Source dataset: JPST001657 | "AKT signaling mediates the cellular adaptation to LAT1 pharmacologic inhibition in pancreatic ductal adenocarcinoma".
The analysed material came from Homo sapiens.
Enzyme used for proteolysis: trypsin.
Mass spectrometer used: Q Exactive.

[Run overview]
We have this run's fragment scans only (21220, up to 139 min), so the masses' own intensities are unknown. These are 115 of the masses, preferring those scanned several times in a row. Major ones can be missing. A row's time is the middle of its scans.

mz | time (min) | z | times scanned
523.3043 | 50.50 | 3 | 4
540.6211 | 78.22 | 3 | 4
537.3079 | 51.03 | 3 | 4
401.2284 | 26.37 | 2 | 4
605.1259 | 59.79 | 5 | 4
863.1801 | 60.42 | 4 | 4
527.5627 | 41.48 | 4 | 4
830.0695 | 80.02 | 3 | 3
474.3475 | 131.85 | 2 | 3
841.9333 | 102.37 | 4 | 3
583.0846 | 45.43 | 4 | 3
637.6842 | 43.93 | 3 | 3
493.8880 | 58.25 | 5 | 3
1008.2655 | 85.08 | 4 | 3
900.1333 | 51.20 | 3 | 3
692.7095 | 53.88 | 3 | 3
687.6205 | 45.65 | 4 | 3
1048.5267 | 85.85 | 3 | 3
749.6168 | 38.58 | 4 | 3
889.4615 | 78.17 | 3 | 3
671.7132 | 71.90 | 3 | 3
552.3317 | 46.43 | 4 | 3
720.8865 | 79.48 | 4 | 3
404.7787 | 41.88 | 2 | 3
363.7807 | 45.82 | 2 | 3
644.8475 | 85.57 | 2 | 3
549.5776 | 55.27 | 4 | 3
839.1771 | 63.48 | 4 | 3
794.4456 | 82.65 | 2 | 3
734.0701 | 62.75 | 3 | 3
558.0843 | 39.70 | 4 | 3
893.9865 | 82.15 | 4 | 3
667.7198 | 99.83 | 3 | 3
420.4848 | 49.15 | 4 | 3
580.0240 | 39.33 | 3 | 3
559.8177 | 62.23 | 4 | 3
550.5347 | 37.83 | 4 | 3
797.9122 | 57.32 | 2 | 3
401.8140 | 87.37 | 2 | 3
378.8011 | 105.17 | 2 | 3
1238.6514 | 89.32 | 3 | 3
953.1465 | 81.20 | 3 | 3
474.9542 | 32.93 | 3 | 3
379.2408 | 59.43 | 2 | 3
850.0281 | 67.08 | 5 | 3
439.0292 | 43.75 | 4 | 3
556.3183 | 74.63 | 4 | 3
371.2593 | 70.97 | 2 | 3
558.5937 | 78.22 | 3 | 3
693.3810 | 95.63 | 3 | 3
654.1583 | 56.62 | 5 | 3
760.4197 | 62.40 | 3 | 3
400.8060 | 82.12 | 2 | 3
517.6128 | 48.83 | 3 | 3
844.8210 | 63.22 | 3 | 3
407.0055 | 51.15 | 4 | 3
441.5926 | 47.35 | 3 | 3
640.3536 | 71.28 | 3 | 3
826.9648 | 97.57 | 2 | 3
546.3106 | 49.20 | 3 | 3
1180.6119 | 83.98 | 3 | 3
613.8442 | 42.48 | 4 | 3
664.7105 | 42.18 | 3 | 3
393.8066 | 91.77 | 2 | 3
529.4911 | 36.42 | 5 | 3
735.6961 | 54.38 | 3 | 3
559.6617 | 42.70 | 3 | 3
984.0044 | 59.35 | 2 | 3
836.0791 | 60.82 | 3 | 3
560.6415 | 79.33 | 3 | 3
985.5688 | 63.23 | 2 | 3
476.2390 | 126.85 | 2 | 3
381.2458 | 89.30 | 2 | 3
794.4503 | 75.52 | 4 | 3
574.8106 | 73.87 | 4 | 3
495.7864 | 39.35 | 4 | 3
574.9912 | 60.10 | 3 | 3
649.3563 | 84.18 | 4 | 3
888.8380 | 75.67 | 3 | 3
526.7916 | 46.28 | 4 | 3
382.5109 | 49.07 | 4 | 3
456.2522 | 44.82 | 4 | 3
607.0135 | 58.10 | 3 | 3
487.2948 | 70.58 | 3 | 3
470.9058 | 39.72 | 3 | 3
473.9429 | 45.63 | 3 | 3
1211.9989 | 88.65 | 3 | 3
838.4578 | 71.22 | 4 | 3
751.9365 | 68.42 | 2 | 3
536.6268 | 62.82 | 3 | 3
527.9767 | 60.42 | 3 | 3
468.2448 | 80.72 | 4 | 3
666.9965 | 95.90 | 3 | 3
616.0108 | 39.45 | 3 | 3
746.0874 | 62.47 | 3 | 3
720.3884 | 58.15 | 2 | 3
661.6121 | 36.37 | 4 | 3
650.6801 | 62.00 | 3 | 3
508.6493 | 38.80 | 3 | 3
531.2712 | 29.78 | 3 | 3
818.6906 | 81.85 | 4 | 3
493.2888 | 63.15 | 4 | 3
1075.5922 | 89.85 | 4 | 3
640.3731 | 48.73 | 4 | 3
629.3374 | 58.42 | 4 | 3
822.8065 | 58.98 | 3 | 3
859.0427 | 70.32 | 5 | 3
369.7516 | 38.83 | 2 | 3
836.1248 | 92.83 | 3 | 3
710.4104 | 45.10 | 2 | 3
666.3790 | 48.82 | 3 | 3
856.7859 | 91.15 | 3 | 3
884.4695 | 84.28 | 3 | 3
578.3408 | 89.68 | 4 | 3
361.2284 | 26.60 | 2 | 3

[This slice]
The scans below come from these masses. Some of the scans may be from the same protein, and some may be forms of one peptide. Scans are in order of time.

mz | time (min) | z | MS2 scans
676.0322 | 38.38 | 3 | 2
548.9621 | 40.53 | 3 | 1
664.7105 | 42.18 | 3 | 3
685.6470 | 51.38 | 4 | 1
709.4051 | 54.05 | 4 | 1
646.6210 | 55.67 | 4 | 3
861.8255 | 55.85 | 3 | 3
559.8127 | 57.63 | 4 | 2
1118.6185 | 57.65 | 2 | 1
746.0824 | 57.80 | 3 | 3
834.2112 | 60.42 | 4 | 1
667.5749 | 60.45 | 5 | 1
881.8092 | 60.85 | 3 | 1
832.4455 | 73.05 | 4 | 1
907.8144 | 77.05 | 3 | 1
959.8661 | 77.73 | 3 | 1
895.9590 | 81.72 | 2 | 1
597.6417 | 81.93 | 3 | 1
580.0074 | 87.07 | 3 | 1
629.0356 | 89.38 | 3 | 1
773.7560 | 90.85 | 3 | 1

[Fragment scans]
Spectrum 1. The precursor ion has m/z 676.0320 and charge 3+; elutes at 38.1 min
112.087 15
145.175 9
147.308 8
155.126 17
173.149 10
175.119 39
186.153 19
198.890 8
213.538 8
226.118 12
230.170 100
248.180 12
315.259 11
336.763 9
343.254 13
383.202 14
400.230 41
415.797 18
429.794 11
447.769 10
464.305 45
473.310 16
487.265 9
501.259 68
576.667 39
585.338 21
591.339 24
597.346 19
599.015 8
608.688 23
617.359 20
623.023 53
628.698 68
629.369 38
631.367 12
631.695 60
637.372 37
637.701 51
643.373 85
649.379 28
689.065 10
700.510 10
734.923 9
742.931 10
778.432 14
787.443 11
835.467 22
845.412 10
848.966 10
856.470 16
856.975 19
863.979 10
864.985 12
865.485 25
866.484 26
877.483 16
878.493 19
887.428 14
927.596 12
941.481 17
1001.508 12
Labelled peaks: 175.119 y1, 400.230 y3, 1001.508 y9, 501.259 y9++, 343.254 b1, 700.510 b2, 429.794 b4++, 383.202 y3-NH3, 887.428 y8-NH3, 927.596 b5-H3PO4, 464.305 b5-H3PO4++, 315.259 a1, 112.087 imm R-NH3, 230.170 cleaved tag
Call: [+229.1629]-LK[+229.1629]GTS[+79.9663]PSSSSRPQR [0.98]
Protein: Nuclear pore complex protein Nup93 (NUP93, Q8N1F7)

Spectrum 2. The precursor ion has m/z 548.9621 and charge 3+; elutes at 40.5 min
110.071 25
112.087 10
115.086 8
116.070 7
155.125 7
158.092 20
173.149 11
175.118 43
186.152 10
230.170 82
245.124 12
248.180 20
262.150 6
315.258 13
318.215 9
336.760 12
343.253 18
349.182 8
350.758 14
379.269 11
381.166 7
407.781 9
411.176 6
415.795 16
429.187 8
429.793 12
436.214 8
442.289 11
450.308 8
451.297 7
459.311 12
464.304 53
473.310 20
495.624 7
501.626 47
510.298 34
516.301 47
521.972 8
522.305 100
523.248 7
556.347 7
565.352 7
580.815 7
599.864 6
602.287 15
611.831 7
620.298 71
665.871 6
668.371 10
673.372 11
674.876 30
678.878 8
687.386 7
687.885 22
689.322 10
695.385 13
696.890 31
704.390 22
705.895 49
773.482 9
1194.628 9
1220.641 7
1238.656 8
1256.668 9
Against scan 1, this peptide measures about 381.21 Da lighter. Shared peaks include scan 1's b1, b4++ and y1. Moved by the same mass: that scan's y9 to 620.298 (y6 here).
Labelled peaks: 175.118 y1, 262.150 y2, 349.182 y3, 436.214 y4, 523.248 y5, 620.298 y6, 343.253 b1, 350.758 b2++, 379.269 b3++, 429.793 b4++, 158.092 y1-NH3, 245.124 y2-NH3, 602.287 y6-H2O, 689.322 y7-H3PO4, 464.304 b5-H3PO4++, 556.347 b7-H3PO4++, 599.864 b8-H3PO4++, 315.258 a1, 516.301 precursor-H3PO4+++, 112.087 imm R-NH3, 230.170 cleaved tag
Call: [+229.1629]-LK[+229.1629]GTS[+79.9663]PSSSSR [0.99]
Protein: Nuclear pore complex protein Nup93 (NUP93, Q8N1F7)

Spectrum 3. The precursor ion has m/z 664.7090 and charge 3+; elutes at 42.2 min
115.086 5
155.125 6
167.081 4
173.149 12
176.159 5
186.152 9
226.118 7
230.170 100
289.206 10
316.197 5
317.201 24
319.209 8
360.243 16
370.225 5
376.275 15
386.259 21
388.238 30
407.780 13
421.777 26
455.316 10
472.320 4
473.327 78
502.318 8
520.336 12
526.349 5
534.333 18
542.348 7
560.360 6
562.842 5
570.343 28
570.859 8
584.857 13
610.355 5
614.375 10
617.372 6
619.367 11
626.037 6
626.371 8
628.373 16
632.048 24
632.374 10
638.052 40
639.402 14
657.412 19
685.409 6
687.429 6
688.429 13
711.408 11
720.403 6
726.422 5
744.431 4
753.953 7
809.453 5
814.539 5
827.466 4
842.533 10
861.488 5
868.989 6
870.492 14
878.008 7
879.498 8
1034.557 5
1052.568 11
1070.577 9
Labelled peaks: 376.275 y1, 473.327 y2, 560.360 y3, 657.412 y4, 317.201 b1, 388.238 b2, 421.777 b4++, 534.333 b6++, 584.857 b7++, 455.316 y2-H2O, 542.348 y3-H2O, 639.402 y4-H2O, 753.953 y10-H3PO4++, 370.225 b2-H2O, 619.367 b8-H3PO4++, 711.408 b10-H3PO4++, 289.206 a1, 360.243 a2, 632.048 precursor-H3PO4+++, 226.118 internal PQ, 230.170 cleaved tag
Call: [+229.1629]-SAPK[+229.1629]PQTS[+79.9663]PSPK[+229.1629] [0.90]; or [+229.1629]-SAPK[+229.1629]PQTSPS[+79.9663]PK[+229.1629] [0.05]
Protein: Adenylyl cyclase-associated protein 1 (CAP1, Q01518)

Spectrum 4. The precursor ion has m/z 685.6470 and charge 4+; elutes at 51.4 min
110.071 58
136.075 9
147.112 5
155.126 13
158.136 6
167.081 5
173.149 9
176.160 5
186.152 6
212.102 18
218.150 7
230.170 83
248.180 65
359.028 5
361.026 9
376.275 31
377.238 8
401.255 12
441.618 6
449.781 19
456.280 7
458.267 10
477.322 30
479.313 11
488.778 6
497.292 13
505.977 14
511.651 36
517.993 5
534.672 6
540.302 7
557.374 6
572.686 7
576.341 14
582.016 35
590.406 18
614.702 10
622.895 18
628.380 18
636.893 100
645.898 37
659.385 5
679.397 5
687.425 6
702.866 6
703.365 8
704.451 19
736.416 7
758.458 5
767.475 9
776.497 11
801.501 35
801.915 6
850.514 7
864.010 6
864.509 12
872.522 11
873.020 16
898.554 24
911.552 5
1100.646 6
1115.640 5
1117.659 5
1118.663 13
Labelled peaks: 376.275 y1, 477.322 y2, 590.406 y3, 704.451 y4, 801.501 y5, 401.255 y5++, 898.554 y6, 449.781 y6++, 497.292 b7++, 687.425 y4-NH3, 488.778 b7-NH3++, 872.522 b12-H3PO4++, 230.170 cleaved tag, 873.020 b12-H3PO4++ isotope
Call: [+229.1629]-RGRPPAEK[+229.1629]LS[+79.9663]PNPPNLTK[+229.1629] [0.90]
Protein: SWI/SNF-related matrix-associated actin-dependent regulator of chromatin subfamily A member 4 (SMARCA4, P51532)

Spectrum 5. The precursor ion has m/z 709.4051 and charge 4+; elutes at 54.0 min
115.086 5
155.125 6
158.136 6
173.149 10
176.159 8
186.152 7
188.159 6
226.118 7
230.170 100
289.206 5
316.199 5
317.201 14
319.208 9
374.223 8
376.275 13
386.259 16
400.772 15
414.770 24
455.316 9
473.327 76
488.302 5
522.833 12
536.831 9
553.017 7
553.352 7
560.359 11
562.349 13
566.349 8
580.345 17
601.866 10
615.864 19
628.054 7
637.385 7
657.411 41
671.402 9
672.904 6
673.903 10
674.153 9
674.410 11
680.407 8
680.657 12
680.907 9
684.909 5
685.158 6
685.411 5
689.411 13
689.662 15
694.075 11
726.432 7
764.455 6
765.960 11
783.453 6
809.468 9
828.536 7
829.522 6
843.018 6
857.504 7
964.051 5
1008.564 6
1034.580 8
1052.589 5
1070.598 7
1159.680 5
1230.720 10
Against scan 3, the neutral mass is about 842.49 Da heavier. Recurring here: scan 3's b1, y1, y2, y3 and y4. Moved by the same mass, divided by the ion's charge: that scan's b2 to 1230.720 (b8 here), b4++ to 843.018 (b10++ here).
Labelled peaks: 376.275 y1, 473.327 y2, 560.359 y3, 657.411 y4, 317.201 b1, 374.223 b2, 828.536 b4, 414.770 b4++, 536.831 b6++, 1159.680 b7, 580.345 b7++, 1230.720 b8, 615.864 b8++, 843.018 b10++, 562.349 b10+++, 637.385 b12+++, 455.316 y2-H2O, 726.432 y5-H3PO4, 1052.589 y8-H3PO4, 289.206 a1, 684.909 precursor-H3PO4++++, 689.411 internal K[+229.1629]PFS, 857.504 internal PK[+229.1629]PFSA, 230.170 cleaved tag, 685.158 precursor-H3PO4++++ isotope, 685.411 precursor-H3PO4++++ 2nd isotope
Call: [+229.1629]-SGPK[+229.1629]PFSAPK[+229.1629]PQTS[+79.9663]PSPK[+229.1629] [0.90]; or [+229.1629]-SGPK[+229.1629]PFSAPK[+229.1629]PQT[+79.9663]SPSPK[+229.1629] [0.05]
Protein: Adenylyl cyclase-associated protein 1 (CAP1, Q01518)

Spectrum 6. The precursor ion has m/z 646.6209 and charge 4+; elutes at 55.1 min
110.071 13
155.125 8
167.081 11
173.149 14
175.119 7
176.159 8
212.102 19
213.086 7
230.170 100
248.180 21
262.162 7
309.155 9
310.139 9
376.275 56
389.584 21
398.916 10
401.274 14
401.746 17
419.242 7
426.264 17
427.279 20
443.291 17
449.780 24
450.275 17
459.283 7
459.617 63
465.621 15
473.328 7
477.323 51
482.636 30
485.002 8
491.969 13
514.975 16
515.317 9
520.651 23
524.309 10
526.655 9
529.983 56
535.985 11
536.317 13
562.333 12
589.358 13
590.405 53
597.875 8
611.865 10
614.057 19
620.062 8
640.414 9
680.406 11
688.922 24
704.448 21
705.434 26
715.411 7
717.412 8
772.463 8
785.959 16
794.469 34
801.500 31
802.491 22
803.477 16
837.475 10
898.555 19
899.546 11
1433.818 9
Compared with scan 4, the neutral mass is about 156.10 Da lighter. The peaks in common include scan 4's y1, y2, y3, y4, y5, y6 and y6++. Moved by the same mass, divided by the ion's charge: scan 4's b7++ to 419.242 (b6++ here).
Labelled peaks: 376.275 y1, 477.323 y2, 590.405 y3, 704.448 y4, 801.500 y5, 898.555 y6, 449.780 y6++, 443.291 b2, 837.475 b6, 419.242 b6++, 597.875 b7++, 398.916 b7+++, 426.264 b2-NH3, 262.162 b3-NH3++, 589.358 b7-NH3++, 688.922 b9-H3PO4++, 794.469 b11-H3PO4++, 309.155 internal PNP, 230.170 cleaved tag
Call: [+229.1629]-GRPPAEK[+229.1629]LS[+79.9663]PNPPNLTK[+229.1629] [0.99]
Protein: SWI/SNF-related matrix-associated actin-dependent regulator of chromatin subfamily A member 4 (SMARCA4, P51532)

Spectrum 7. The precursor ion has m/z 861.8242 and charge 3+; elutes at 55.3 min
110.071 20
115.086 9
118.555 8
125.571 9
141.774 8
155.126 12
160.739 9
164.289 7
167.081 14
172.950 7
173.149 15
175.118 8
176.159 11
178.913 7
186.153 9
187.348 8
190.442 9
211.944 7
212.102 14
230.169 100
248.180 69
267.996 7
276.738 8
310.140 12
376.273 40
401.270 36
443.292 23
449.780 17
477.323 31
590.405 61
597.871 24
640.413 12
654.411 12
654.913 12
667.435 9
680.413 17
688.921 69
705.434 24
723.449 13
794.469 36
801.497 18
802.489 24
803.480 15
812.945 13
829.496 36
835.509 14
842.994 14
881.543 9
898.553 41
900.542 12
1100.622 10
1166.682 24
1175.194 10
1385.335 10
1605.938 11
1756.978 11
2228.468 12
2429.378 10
Same neutral mass as scan 6, in a different charge state and at about the same time. Recurring here: that scan's b2, b7++, y1, y2, y3, y5, y6 and y6++.
Labelled peaks: 376.273 y1, 477.323 y2, 590.405 y3, 801.497 y5, 898.553 y6, 449.780 y6++, 443.292 b2, 597.871 b7++, 654.411 b8++, 688.921 b9-H3PO4++, 794.469 b11-H3PO4++, 842.994 b12-H3PO4++, 230.169 cleaved tag, 654.913 b8++ isotope
Call: [+229.1629]-GRPPAEK[+229.1629]LS[+79.9663]PNPPNLTK[+229.1629] [0.99]
Protein: SWI/SNF-related matrix-associated actin-dependent regulator of chromatin subfamily A member 4 (SMARCA4, P51532)

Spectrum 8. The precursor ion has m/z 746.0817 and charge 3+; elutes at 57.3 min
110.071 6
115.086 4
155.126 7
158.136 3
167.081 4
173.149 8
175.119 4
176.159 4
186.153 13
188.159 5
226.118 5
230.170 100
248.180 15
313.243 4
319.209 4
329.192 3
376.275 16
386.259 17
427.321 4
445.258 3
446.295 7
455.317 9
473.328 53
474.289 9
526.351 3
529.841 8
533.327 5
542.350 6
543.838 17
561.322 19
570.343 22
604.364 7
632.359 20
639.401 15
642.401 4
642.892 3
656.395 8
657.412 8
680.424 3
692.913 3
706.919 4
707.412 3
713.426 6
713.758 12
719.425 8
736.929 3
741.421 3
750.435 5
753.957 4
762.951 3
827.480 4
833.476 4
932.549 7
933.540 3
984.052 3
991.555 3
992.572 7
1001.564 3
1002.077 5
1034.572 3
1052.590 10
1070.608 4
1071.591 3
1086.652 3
Relative to scan 3, this peptide measures about 244.12 Da heavier. The peaks in common include scan 3's y1 and y2. Moved by the same mass, divided by the ion's charge: that scan's b1 to 561.322 (b3 here), b2 to 632.359 (b4 here), b4++ to 543.838 (b6++ here), b6++ to 656.395 (b8++ here), b7++ to 706.919 (b9++ here).
Labelled peaks: 376.275 y1, 473.328 y2, 474.289 b2, 561.322 b3, 632.359 b4, 543.838 b6++, 656.395 b8++, 706.919 b9++, 750.435 b10++, 455.317 y2-H2O, 542.350 y3-H3PO4, 639.401 y4-H3PO4, 827.480 y6-H3PO4, 1052.590 y8-H3PO4, 753.957 y10-H3PO4++, 741.421 b10-H2O++, 833.476 b12-H3PO4++, 446.295 a2, 533.327 a3, 604.364 a4, 713.426 precursor-H3PO4+++, 526.351 internal APK[+229.1629], 680.424 internal PK[+229.1629]PQ, 230.170 cleaved tag, 713.758 precursor-H3PO4+++ isotope
Call: [+229.1629]-PFSAPK[+229.1629]PQTSPS[+79.9663]PK[+229.1629] [0.80]; or [+229.1629]-PFSAPK[+229.1629]PQTS[+79.9663]PSPK[+229.1629] [0.15]
Protein: Adenylyl cyclase-associated protein 1 (CAP1, Q01518)

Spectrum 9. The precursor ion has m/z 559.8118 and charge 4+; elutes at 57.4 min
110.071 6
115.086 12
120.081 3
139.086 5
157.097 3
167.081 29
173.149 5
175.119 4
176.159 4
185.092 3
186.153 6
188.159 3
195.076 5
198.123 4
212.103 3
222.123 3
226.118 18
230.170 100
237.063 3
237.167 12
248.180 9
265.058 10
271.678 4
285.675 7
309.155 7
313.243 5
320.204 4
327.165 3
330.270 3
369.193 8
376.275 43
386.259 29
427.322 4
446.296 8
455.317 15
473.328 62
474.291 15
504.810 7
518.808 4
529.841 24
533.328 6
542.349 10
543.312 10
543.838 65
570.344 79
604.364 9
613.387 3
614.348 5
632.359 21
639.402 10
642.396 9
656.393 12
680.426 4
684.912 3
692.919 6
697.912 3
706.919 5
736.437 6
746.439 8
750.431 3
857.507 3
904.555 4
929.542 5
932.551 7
Against scan 3, this peptide measures about 244.11 Da heavier. The peaks in common include that scan's y1 and y2. Moved by the same mass, divided by the ion's charge: scan 3's b2 to 632.359 (b4 here), b4++ to 543.838 (b6++ here), b6++ to 656.393 (b8++ here), b7++ to 706.919 (b9++ here).
Labelled peaks: 376.275 y1, 473.328 y2, 237.167 y2++, 369.193 y4++, 474.291 b2, 632.359 b4, 543.838 b6++, 656.393 b8++, 706.919 b9++, 750.431 b10++, 455.317 y2-H2O, 542.349 y3-H3PO4, 271.678 y3-H3PO4++, 639.402 y4-H3PO4, 320.204 y4-H3PO4++, 543.312 b3-H2O, 614.348 b4-H2O, 697.912 b9-H2O++, 446.296 a2, 533.328 a3, 604.364 a4, 309.155 internal PQT-H2O, 327.165 internal PQT, 613.387 internal SAPK[+229.1629], 680.426 internal PK[+229.1629]PQ, 120.081 imm F, 230.170 cleaved tag
Call: [+229.1629]-PFSAPK[+229.1629]PQTSPS[+79.9663]PK[+229.1629] [0.99]
Protein: Adenylyl cyclase-associated protein 1 (CAP1, Q01518)

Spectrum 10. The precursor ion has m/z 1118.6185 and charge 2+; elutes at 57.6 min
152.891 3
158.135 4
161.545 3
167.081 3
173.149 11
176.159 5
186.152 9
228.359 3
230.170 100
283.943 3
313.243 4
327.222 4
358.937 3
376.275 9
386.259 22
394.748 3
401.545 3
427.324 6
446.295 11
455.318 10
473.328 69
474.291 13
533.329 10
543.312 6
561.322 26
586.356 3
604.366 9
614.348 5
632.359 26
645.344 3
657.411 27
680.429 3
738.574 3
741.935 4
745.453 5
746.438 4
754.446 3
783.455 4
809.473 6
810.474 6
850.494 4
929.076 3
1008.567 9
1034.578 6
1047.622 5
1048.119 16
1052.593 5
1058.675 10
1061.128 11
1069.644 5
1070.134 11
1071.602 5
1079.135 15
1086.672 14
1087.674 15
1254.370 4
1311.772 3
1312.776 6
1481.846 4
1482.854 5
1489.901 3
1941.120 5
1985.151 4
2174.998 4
The same neutral mass as scan 9, in a different charge state and at about the same time. A modification may sit on another residue here, which would move the fragments between the two sites. The peaks in common include scan 9's b2, b4, y1 and y2.
Labelled peaks: 376.275 y1, 473.328 y2, 657.411 y4, 327.222 b1, 474.291 b2, 561.322 b3, 632.359 b4, 1086.672 b6, 1311.772 b8, 455.318 y2-H2O, 1052.593 y8-H3PO4, 543.312 b3-H2O, 614.348 b4-H2O, 1481.846 b10-H3PO4, 446.295 a2, 533.329 a3, 604.366 a4, 1058.675 a6, 680.429 internal PK[+229.1629]PQ, 230.170 cleaved tag, 1087.674 b6 isotope, 1482.854 b10-H3PO4 isotope
Call: [+229.1629]-PFSAPK[+229.1629]PQTS[+79.9663]PSPK[+229.1629] [0.85]; or [+229.1629]-PFSAPK[+229.1629]PQT[+79.9663]SPSPK[+229.1629] [0.10]
Protein: Adenylyl cyclase-associated protein 1 (CAP1, Q01518)

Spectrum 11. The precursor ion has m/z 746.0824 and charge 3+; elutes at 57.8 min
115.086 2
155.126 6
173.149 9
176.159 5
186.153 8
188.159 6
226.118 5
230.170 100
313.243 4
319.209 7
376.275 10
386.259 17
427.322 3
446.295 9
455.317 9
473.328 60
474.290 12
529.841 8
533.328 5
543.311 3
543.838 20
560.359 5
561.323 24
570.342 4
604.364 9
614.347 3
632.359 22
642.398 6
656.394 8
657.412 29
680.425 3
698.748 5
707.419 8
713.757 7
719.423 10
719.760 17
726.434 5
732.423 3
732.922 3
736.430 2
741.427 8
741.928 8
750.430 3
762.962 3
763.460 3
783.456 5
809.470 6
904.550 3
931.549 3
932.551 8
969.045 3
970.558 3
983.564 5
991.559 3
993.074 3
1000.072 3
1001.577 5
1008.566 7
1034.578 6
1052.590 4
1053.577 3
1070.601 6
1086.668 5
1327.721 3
The same neutral mass as scan 10, at another charge and at about the same time. Recurring here: scan 10's b2, b3, b4, b6, y1, y2 and y4.
Labelled peaks: 376.275 y1, 473.328 y2, 560.359 y3, 657.412 y4, 474.290 b2, 561.323 b3, 632.359 b4, 1086.668 b6, 543.838 b6++, 656.394 b8++, 455.317 y2-H2O, 726.434 y5-H3PO4, 1052.590 y8-H3PO4, 543.311 b3-H2O, 614.347 b4-H2O, 741.427 b10-H3PO4++, 446.295 a2, 533.328 a3, 604.364 a4, 680.425 internal PK[+229.1629]PQ, 230.170 cleaved tag, 741.928 b10-H3PO4++ isotope
Call: [+229.1629]-PFSAPK[+229.1629]PQTS[+79.9663]PSPK[+229.1629] [0.95]
Protein: Adenylyl cyclase-associated protein 1 (CAP1, Q01518)

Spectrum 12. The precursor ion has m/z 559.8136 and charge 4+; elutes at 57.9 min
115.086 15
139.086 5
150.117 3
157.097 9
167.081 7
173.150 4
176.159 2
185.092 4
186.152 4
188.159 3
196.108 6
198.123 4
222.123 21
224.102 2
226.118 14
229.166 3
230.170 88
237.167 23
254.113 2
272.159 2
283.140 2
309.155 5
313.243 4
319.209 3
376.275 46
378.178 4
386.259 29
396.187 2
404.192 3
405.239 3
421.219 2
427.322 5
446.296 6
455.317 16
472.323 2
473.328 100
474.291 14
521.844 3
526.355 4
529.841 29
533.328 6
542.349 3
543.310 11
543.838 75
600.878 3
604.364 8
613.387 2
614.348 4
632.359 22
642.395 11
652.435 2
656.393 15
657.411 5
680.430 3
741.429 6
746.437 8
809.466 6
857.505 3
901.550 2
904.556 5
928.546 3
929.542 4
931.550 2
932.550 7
The same neutral mass as scan 11, at another charge and at about the same time. Recurring here: that scan's b2, b4, b6++, b8++, y1, y2 and y4.
Labelled peaks: 376.275 y1, 473.328 y2, 237.167 y2++, 657.411 y4, 474.291 b2, 632.359 b4, 543.838 b6++, 656.393 b8++, 455.317 y2-H2O, 542.349 y3-H2O, 404.192 y5-NH3++, 543.310 b3-H2O, 614.348 b4-H2O, 741.429 b10-H3PO4++, 446.296 a2, 533.328 a3, 604.364 a4, 157.097 internal PS-CO, 167.081 internal PS-H2O, 185.092 internal PS, 198.123 internal PQ-CO, 226.118 internal PQ, 526.355 internal APK[+229.1629], 613.387 internal SAPK[+229.1629], 680.430 internal PK[+229.1629]PQ, 230.170 cleaved tag
Call: [+229.1629]-PFSAPK[+229.1629]PQTS[+79.9663]PSPK[+229.1629] [0.85]; or [+229.1629]-PFSAPK[+229.1629]PQT[+79.9663]SPSPK[+229.1629] [0.15]
Protein: Adenylyl cyclase-associated protein 1 (CAP1, Q01518)

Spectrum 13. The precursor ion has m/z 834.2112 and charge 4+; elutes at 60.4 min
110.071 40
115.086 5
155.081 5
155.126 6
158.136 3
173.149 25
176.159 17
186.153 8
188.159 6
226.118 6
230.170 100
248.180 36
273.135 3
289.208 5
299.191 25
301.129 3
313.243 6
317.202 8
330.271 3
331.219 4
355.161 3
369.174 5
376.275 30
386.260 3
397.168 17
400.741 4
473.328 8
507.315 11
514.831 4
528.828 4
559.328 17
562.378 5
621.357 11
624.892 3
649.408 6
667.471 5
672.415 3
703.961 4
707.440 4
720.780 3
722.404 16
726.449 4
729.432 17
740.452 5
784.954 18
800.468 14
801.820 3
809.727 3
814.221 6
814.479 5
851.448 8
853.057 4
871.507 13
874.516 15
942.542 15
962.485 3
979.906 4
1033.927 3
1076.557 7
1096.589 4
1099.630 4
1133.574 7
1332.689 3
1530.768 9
Labelled peaks: 376.275 y1, 507.315 y2, 621.357 y3, 722.404 y4, 851.448 y5, 1076.557 y7, 1133.574 y8, 1530.768 y13, 397.168 b1, 962.485 y6-NH3, 624.892 b8-H3PO4++, 853.057 b10-H3PO4++, 369.174 a1, 226.118 internal AGP, 355.161 internal PQE, 667.471 internal K[+229.1629]PIV, 740.452 internal PGVEK[+229.1629], 230.170 cleaved tag
Call: [+229.1629]-S[+79.9663]PGVEK[+229.1629]PIVK[+229.1629]PTAGAGPQETNMK[+229.1629] picked at isotope +1 [0.99]
Protein: Putative Polycomb group protein ASXL2 (ASXL2, Q76L83)

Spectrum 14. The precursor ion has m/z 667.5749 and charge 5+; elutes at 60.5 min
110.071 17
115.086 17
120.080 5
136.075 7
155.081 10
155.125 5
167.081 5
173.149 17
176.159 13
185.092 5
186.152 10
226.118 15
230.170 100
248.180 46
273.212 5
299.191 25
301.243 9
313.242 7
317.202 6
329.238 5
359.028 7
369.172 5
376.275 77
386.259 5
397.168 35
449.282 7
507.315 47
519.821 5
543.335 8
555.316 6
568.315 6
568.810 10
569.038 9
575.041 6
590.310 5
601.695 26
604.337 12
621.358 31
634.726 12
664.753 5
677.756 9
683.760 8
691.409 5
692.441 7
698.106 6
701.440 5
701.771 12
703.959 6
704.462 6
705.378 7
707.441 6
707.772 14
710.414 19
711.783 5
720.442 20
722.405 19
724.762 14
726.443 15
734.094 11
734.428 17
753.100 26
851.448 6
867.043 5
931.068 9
Labelled peaks: 376.275 y1, 507.315 y2, 621.358 y3, 722.405 y4, 851.448 y5, 397.168 b1, 568.810 b6++, 601.695 b10+++, 691.409 b13+++, 710.414 b14+++, 734.094 b15+++, 753.100 b16+++, 604.337 y3-NH3, 705.378 y4-NH3, 519.821 b6-H3PO4++, 369.172 a1, 226.118 internal AGP, 230.170 cleaved tag, 734.428 b15+++ isotope
Call: [+229.1629]-S[+79.9663]PGVEK[+229.1629]PIVK[+229.1629]PTAGAGPQETNMK[+229.1629] picked at isotope +1 [0.95]
Protein: Putative Polycomb group protein ASXL2 (ASXL2, Q76L83)

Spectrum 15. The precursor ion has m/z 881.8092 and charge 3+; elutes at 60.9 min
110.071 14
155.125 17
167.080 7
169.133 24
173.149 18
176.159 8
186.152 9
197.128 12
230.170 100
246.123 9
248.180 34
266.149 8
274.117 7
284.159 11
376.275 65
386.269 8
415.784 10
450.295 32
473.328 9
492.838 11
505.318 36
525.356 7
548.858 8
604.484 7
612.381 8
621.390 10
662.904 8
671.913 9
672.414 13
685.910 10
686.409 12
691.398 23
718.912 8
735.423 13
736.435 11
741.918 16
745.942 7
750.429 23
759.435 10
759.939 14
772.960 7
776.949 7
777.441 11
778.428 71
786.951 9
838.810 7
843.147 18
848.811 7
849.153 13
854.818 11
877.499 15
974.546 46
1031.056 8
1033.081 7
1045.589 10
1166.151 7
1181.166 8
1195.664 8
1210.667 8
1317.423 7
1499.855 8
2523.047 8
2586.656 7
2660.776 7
Labelled peaks: 376.275 y1, 505.318 y2, 691.398 y3, 778.428 y4, 877.499 y5, 974.546 y6, 1045.589 y7, 386.269 b1, 415.784 b3++, 450.295 b4-H3PO4++, 621.390 b7-H3PO4++, 685.910 b8-H3PO4++, 1499.855 b9-H3PO4, 750.429 b9-H3PO4++, 848.811 precursor-H3PO4+++, 266.149 internal PVS-H2O, 284.159 internal PVS, 230.170 cleaved tag, 686.409 b8-H3PO4++ isotope, 849.153 precursor-H3PO4+++ isotope
Call: [+229.1629]-RK[+229.1629]SS[+79.9663]LTQEEAPVSWEK[+229.1629] picked at isotope +1 [0.95]
Protein: Putative Polycomb group protein ASXL2 (ASXL2, Q76L83)

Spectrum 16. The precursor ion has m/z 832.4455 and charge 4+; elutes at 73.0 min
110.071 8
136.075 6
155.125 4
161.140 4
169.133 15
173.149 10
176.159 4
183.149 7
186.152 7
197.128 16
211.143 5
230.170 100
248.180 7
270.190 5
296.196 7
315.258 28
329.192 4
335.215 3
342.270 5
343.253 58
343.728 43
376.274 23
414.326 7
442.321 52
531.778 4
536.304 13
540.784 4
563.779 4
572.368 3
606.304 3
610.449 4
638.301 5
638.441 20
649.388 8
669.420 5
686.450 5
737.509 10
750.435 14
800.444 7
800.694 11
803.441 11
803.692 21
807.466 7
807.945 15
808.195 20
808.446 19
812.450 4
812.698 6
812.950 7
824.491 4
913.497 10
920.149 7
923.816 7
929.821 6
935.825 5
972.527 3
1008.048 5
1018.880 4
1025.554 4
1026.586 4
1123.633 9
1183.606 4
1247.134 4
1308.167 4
Labelled peaks: 376.274 y1, 686.450 y4, 343.728 y4++, 343.253 b1, 442.321 b2, 638.441 b4, 737.509 b5, 972.527 b13++, 1008.048 b14++, 572.368 y3-NH3, 669.420 y4-NH3, 335.215 y4-NH3++, 315.258 a1, 414.326 a2, 610.449 a4, 807.945 precursor-H3PO4++++, 296.196 internal VPV, 230.170 cleaved tag, 808.195 precursor-H3PO4++++ isotope, 808.446 precursor-H3PO4++++ 2nd isotope
Call: [+229.1629]-IVPVVSQSEC[+57.0215]K[+229.1629]EEALQMSS[+79.9663]PGRK[+229.1629] [0.70]; or [+229.1629]-IVPVVSQSEC[+57.0215]K[+229.1629]EEALQMS[+79.9663]SPGRK[+229.1629] [0.15]
Protein: Putative Polycomb group protein ASXL2 (ASXL2, Q76L83)

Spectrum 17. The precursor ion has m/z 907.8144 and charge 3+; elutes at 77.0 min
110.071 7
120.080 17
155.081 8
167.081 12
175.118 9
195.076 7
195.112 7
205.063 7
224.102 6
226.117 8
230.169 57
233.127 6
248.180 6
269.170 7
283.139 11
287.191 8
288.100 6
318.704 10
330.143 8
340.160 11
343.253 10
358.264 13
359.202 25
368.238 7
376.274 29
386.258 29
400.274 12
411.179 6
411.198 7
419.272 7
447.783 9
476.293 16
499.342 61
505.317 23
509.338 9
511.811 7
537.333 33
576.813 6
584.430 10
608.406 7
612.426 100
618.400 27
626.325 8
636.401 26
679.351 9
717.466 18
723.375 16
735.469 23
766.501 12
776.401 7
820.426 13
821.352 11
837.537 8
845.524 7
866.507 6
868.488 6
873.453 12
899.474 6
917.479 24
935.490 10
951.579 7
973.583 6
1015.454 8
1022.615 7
Labelled peaks: 376.274 y1, 505.317 y2, 618.400 y3, 717.466 y4, 845.524 y5, 973.583 y6, 343.253 b1, 400.274 b2, 537.333 b3, 269.170 b3++, 636.401 b4, 318.704 b4++, 735.469 b5, 368.238 b5++, 866.507 b6, 358.264 y1-H2O, 509.338 a3, 608.406 a4, 110.071 imm H, 230.169 cleaved tag
Call: [+229.1629]-LGHVVMGNNAVS[+79.9663]PYQQVIEK[+229.1629] [0.70]; or [+229.1629]-LGHVVMGNNAVSPY[+79.9663]QQVIEK[+229.1629] [0.30]
Protein: Eukaryotic translation initiation factor 3 subunit E (EIF3E, P60228)

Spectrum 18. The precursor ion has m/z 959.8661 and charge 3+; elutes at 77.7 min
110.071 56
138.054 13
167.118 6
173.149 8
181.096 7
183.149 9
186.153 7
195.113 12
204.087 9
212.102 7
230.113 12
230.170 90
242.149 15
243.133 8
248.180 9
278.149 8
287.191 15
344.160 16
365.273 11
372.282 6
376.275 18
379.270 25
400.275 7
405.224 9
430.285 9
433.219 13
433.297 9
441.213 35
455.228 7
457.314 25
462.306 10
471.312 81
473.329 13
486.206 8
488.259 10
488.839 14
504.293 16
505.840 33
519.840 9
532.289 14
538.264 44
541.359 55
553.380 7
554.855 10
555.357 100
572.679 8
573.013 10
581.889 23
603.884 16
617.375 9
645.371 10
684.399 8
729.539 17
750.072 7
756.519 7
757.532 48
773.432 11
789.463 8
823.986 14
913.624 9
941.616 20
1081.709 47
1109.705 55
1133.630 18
Labelled peaks: 1133.630 y10, 287.191 b1, 400.275 b2, 757.532 b3, 379.270 b3++, 941.616 b5, 471.312 b5++, 519.840 b6++, 1109.705 b7, 555.357 b7++, 603.884 b8++, 242.149 y2-H2O, 243.133 y2-NH3, 462.306 b5-H2O++, 823.986 b12-H3PO4++, 372.282 a2, 729.539 a3, 913.624 a5, 1081.709 a7, 167.118 internal PP-CO, 195.113 internal PP, 212.102 internal QT-H2O, 230.113 internal QT, 433.219 internal PPTH, 455.228 internal PPPY, 532.289 internal PPTHV, 645.371 internal PPTHVL, 110.071 imm H, 230.170 cleaved tag
Call: [+229.1629]-GIK[+229.1629]PSPAPPPYT[+79.9663]PPTHVLQTQI [0.85]; or [+229.1629]-GIK[+229.1629]PSPAPPPY[+79.9663]TPPTHVLQTQI [0.05]
Protein: Copine-8 (CPNE8, Q86YQ8)

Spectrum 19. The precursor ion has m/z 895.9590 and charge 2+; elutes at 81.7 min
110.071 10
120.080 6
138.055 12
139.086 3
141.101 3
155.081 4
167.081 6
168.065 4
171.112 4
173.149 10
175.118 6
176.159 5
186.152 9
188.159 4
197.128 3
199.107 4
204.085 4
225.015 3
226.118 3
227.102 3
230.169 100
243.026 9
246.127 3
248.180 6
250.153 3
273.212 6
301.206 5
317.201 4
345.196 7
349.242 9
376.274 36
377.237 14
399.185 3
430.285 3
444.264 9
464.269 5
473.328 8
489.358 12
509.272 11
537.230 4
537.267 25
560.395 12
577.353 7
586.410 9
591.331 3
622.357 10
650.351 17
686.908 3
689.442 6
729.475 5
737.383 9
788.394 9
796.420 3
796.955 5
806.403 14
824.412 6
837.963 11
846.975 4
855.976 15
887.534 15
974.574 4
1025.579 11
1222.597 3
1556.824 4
Labelled peaks: 376.274 y1, 489.358 y2, 560.395 y3, 689.442 y4, 887.534 y6, 377.237 b1, 537.267 b2, 650.351 b3, 737.383 b4, 806.403 b5-H3PO4, 349.242 a1, 509.272 a2, 622.357 a3, 846.975 precursor-H3PO4++, 399.185 internal PTEA, 120.080 imm F, 230.169 cleaved tag
Call: [+229.1629]-FC[+57.0215]LSS[+79.9663]PTEALK[+229.1629] [0.95]
Protein: Putative Polycomb group protein ASXL2 (ASXL2, Q76L83)

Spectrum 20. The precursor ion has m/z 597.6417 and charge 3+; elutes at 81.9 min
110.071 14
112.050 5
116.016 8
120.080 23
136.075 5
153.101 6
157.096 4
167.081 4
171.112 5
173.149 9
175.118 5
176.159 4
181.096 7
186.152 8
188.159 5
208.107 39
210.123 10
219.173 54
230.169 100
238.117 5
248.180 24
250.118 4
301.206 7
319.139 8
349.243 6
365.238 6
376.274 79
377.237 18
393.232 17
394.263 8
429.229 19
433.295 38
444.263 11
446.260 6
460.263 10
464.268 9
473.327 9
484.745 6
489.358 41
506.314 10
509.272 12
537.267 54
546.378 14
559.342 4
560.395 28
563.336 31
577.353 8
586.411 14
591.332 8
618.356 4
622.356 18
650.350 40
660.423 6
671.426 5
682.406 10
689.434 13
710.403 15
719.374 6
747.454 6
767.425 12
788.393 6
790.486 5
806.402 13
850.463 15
Same neutral mass as scan 19, at another charge and at about the same time. Recurring here: that scan's b1, b2, b3, y1, y2, y3 and y4.
Labelled peaks: 376.274 y1, 489.358 y2, 560.395 y3, 689.434 y4, 790.486 y5, 377.237 b1, 537.267 b2, 650.350 b3, 671.426 y4-H2O, 719.374 b4-H2O, 806.402 b5-H3PO4, 349.243 a1, 509.272 a2, 622.356 a3, 120.080 imm F, 230.169 cleaved tag
Call: [+229.1629]-FC[+57.0215]LSS[+79.9663]PTEALK[+229.1629] [0.75]; or [+229.1629]-FC[+57.0215]LS[+79.9663]SPTEALK[+229.1629] [0.20]
Protein: Putative Polycomb group protein ASXL2 (ASXL2, Q76L83)

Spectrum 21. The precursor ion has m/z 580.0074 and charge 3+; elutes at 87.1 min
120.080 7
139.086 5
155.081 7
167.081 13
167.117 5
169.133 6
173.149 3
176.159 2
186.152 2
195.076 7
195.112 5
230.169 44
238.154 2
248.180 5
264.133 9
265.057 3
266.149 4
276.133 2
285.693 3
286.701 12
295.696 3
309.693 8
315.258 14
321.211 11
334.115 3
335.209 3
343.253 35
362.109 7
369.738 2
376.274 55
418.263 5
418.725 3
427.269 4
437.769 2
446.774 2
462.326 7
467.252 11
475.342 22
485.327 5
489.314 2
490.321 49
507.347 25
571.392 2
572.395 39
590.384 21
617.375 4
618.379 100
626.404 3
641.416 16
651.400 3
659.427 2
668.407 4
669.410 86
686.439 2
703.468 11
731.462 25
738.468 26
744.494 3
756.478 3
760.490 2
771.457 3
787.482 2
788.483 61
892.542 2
Labelled peaks: none
Call: unidentified

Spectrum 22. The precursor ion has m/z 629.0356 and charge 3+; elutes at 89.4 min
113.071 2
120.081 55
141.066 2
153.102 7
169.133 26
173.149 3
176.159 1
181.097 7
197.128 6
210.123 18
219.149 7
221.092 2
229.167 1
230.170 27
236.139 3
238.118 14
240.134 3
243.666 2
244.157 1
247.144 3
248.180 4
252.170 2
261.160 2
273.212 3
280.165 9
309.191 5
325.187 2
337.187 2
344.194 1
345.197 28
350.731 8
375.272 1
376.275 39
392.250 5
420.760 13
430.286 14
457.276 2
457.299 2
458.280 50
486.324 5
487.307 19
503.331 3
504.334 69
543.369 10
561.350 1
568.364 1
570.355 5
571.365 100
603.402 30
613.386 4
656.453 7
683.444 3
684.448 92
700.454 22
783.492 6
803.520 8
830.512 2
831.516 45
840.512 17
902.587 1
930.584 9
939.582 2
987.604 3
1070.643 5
Labelled peaks: none
Call: none found

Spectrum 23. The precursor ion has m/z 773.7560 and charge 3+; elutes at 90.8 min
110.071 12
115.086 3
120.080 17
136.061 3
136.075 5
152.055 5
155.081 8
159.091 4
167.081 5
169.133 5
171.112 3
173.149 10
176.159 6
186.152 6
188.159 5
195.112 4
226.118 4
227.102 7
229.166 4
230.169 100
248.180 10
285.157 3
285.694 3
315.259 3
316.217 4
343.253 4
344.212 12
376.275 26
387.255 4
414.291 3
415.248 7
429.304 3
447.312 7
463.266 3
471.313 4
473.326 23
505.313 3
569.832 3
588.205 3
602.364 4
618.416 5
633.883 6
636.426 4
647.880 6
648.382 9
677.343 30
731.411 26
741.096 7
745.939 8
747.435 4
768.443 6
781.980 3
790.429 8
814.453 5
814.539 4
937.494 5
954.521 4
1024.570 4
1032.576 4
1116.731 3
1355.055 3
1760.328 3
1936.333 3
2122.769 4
Labelled peaks: 376.275 y1, 505.313 y2, 731.411 y4, 344.212 b1, 415.248 b2, 677.343 b4, 790.429 b5, 937.494 b6, 647.880 b7++, 814.453 y5-H3PO4, 745.939 b9-H3PO4++, 316.217 a1, 387.255 a2, 741.096 precursor-H3PO4+++, 618.416 internal LFK[+229.1629], 120.080 imm F, 230.169 cleaved tag, 648.382 b7++ isotope
Call: [+229.1629]-NAFDLFK[+229.1629]LT[+79.9663]PEEK[+229.1629] [0.99]
Protein: M-phase phosphoprotein 8 (MPHOSPH8, Q99549)

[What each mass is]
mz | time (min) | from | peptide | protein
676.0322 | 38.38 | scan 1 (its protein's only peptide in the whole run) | [+229.1629]-LK[+229.1629]GTS[+79.9663]PSSSSRPQR | NUP93 (rests on one peptide)
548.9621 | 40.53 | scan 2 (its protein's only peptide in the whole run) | [+229.1629]-LK[+229.1629]GTS[+79.9663]PSSSSR | NUP93 (rests on one peptide)
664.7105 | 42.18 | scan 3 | [+229.1629]-SAPK[+229.1629]PQTS[+79.9663]PSPK[+229.1629] (site uncertain) | CAP1
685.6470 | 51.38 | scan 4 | [+229.1629]-RGRPPAEK[+229.1629]LS[+79.9663]PNPPNLTK[+229.1629] | SMARCA4
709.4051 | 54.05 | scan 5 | [+229.1629]-SGPK[+229.1629]PFSAPK[+229.1629]PQTS[+79.9663]PSPK[+229.1629] (site uncertain) | CAP1
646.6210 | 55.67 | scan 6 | [+229.1629]-GRPPAEK[+229.1629]LS[+79.9663]PNPPNLTK[+229.1629] | SMARCA4
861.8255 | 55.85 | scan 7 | [+229.1629]-GRPPAEK[+229.1629]LS[+79.9663]PNPPNLTK[+229.1629] | SMARCA4
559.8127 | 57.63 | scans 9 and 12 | [+229.1629]-PFSAPK[+229.1629]PQTSPS[+79.9663]PK[+229.1629] | CAP1
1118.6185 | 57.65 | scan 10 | [+229.1629]-PFSAPK[+229.1629]PQTS[+79.9663]PSPK[+229.1629] (site uncertain) | CAP1
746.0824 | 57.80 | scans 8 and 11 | [+229.1629]-PFSAPK[+229.1629]PQTS[+79.9663]PSPK[+229.1629] | CAP1
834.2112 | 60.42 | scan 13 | [+229.1629]-S[+79.9663]PGVEK[+229.1629]PIVK[+229.1629]PTAGAGPQETNMK[+229.1629] picked at isotope +1 | ASXL2
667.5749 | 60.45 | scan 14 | [+229.1629]-S[+79.9663]PGVEK[+229.1629]PIVK[+229.1629]PTAGAGPQETNMK[+229.1629] picked at isotope +1 | ASXL2
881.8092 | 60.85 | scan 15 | [+229.1629]-RK[+229.1629]SS[+79.9663]LTQEEAPVSWEK[+229.1629] picked at isotope +1 | ASXL2
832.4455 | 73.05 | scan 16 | [+229.1629]-IVPVVSQSEC[+57.0215]K[+229.1629]EEALQMSS[+79.9663]PGRK[+229.1629] (site uncertain) | ASXL2
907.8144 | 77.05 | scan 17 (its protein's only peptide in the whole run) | [+229.1629]-LGHVVMGNNAVS[+79.9663]PYQQVIEK[+229.1629] (site uncertain) | EIF3E (rests on one peptide)
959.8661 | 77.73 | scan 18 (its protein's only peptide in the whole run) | [+229.1629]-GIK[+229.1629]PSPAPPPYT[+79.9663]PPTHVLQTQI (site uncertain) | CPNE8 (rests on one peptide)
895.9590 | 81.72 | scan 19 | [+229.1629]-FC[+57.0215]LSS[+79.9663]PTEALK[+229.1629] | ASXL2
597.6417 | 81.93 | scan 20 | [+229.1629]-FC[+57.0215]LSS[+79.9663]PTEALK[+229.1629] (site uncertain) | ASXL2
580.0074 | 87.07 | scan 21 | not assigned | -
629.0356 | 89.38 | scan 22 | not assigned | -
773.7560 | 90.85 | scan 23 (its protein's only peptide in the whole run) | [+229.1629]-NAFDLFK[+229.1629]LT[+79.9663]PEEK[+229.1629] | MPHOSPH8 (rests on one peptide)

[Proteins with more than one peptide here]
- Scans 1 and 2: 2 peptides of Nuclear pore complex protein Nup93 (NUP93, Q8N1F7). These scans cover residues 763-776 of its 819 residues.
- Scans 3, 5, 8, 9, 10, 11 and 12: 3 peptides of Adenylyl cyclase-associated protein 1 (CAP1, Q01518). These scans cover residues 295-312 of its 475 residues.
- Scans 4, 6 and 7: 2 peptides of SWI/SNF-related matrix-associated actin-dependent regulator of chromatin subfamily A member 4 (SMARCA4, P51532). These scans cover residues 1443-1460 of its 1647 residues.
- Scans 13, 14, 15, 16, 19 and 20: 4 peptides of Putative Polycomb group protein ASXL2 (ASXL2, Q76L83). These scans cover residues 422-444, 530-552, 568-583 and 1150-1160 of its 1435 residues.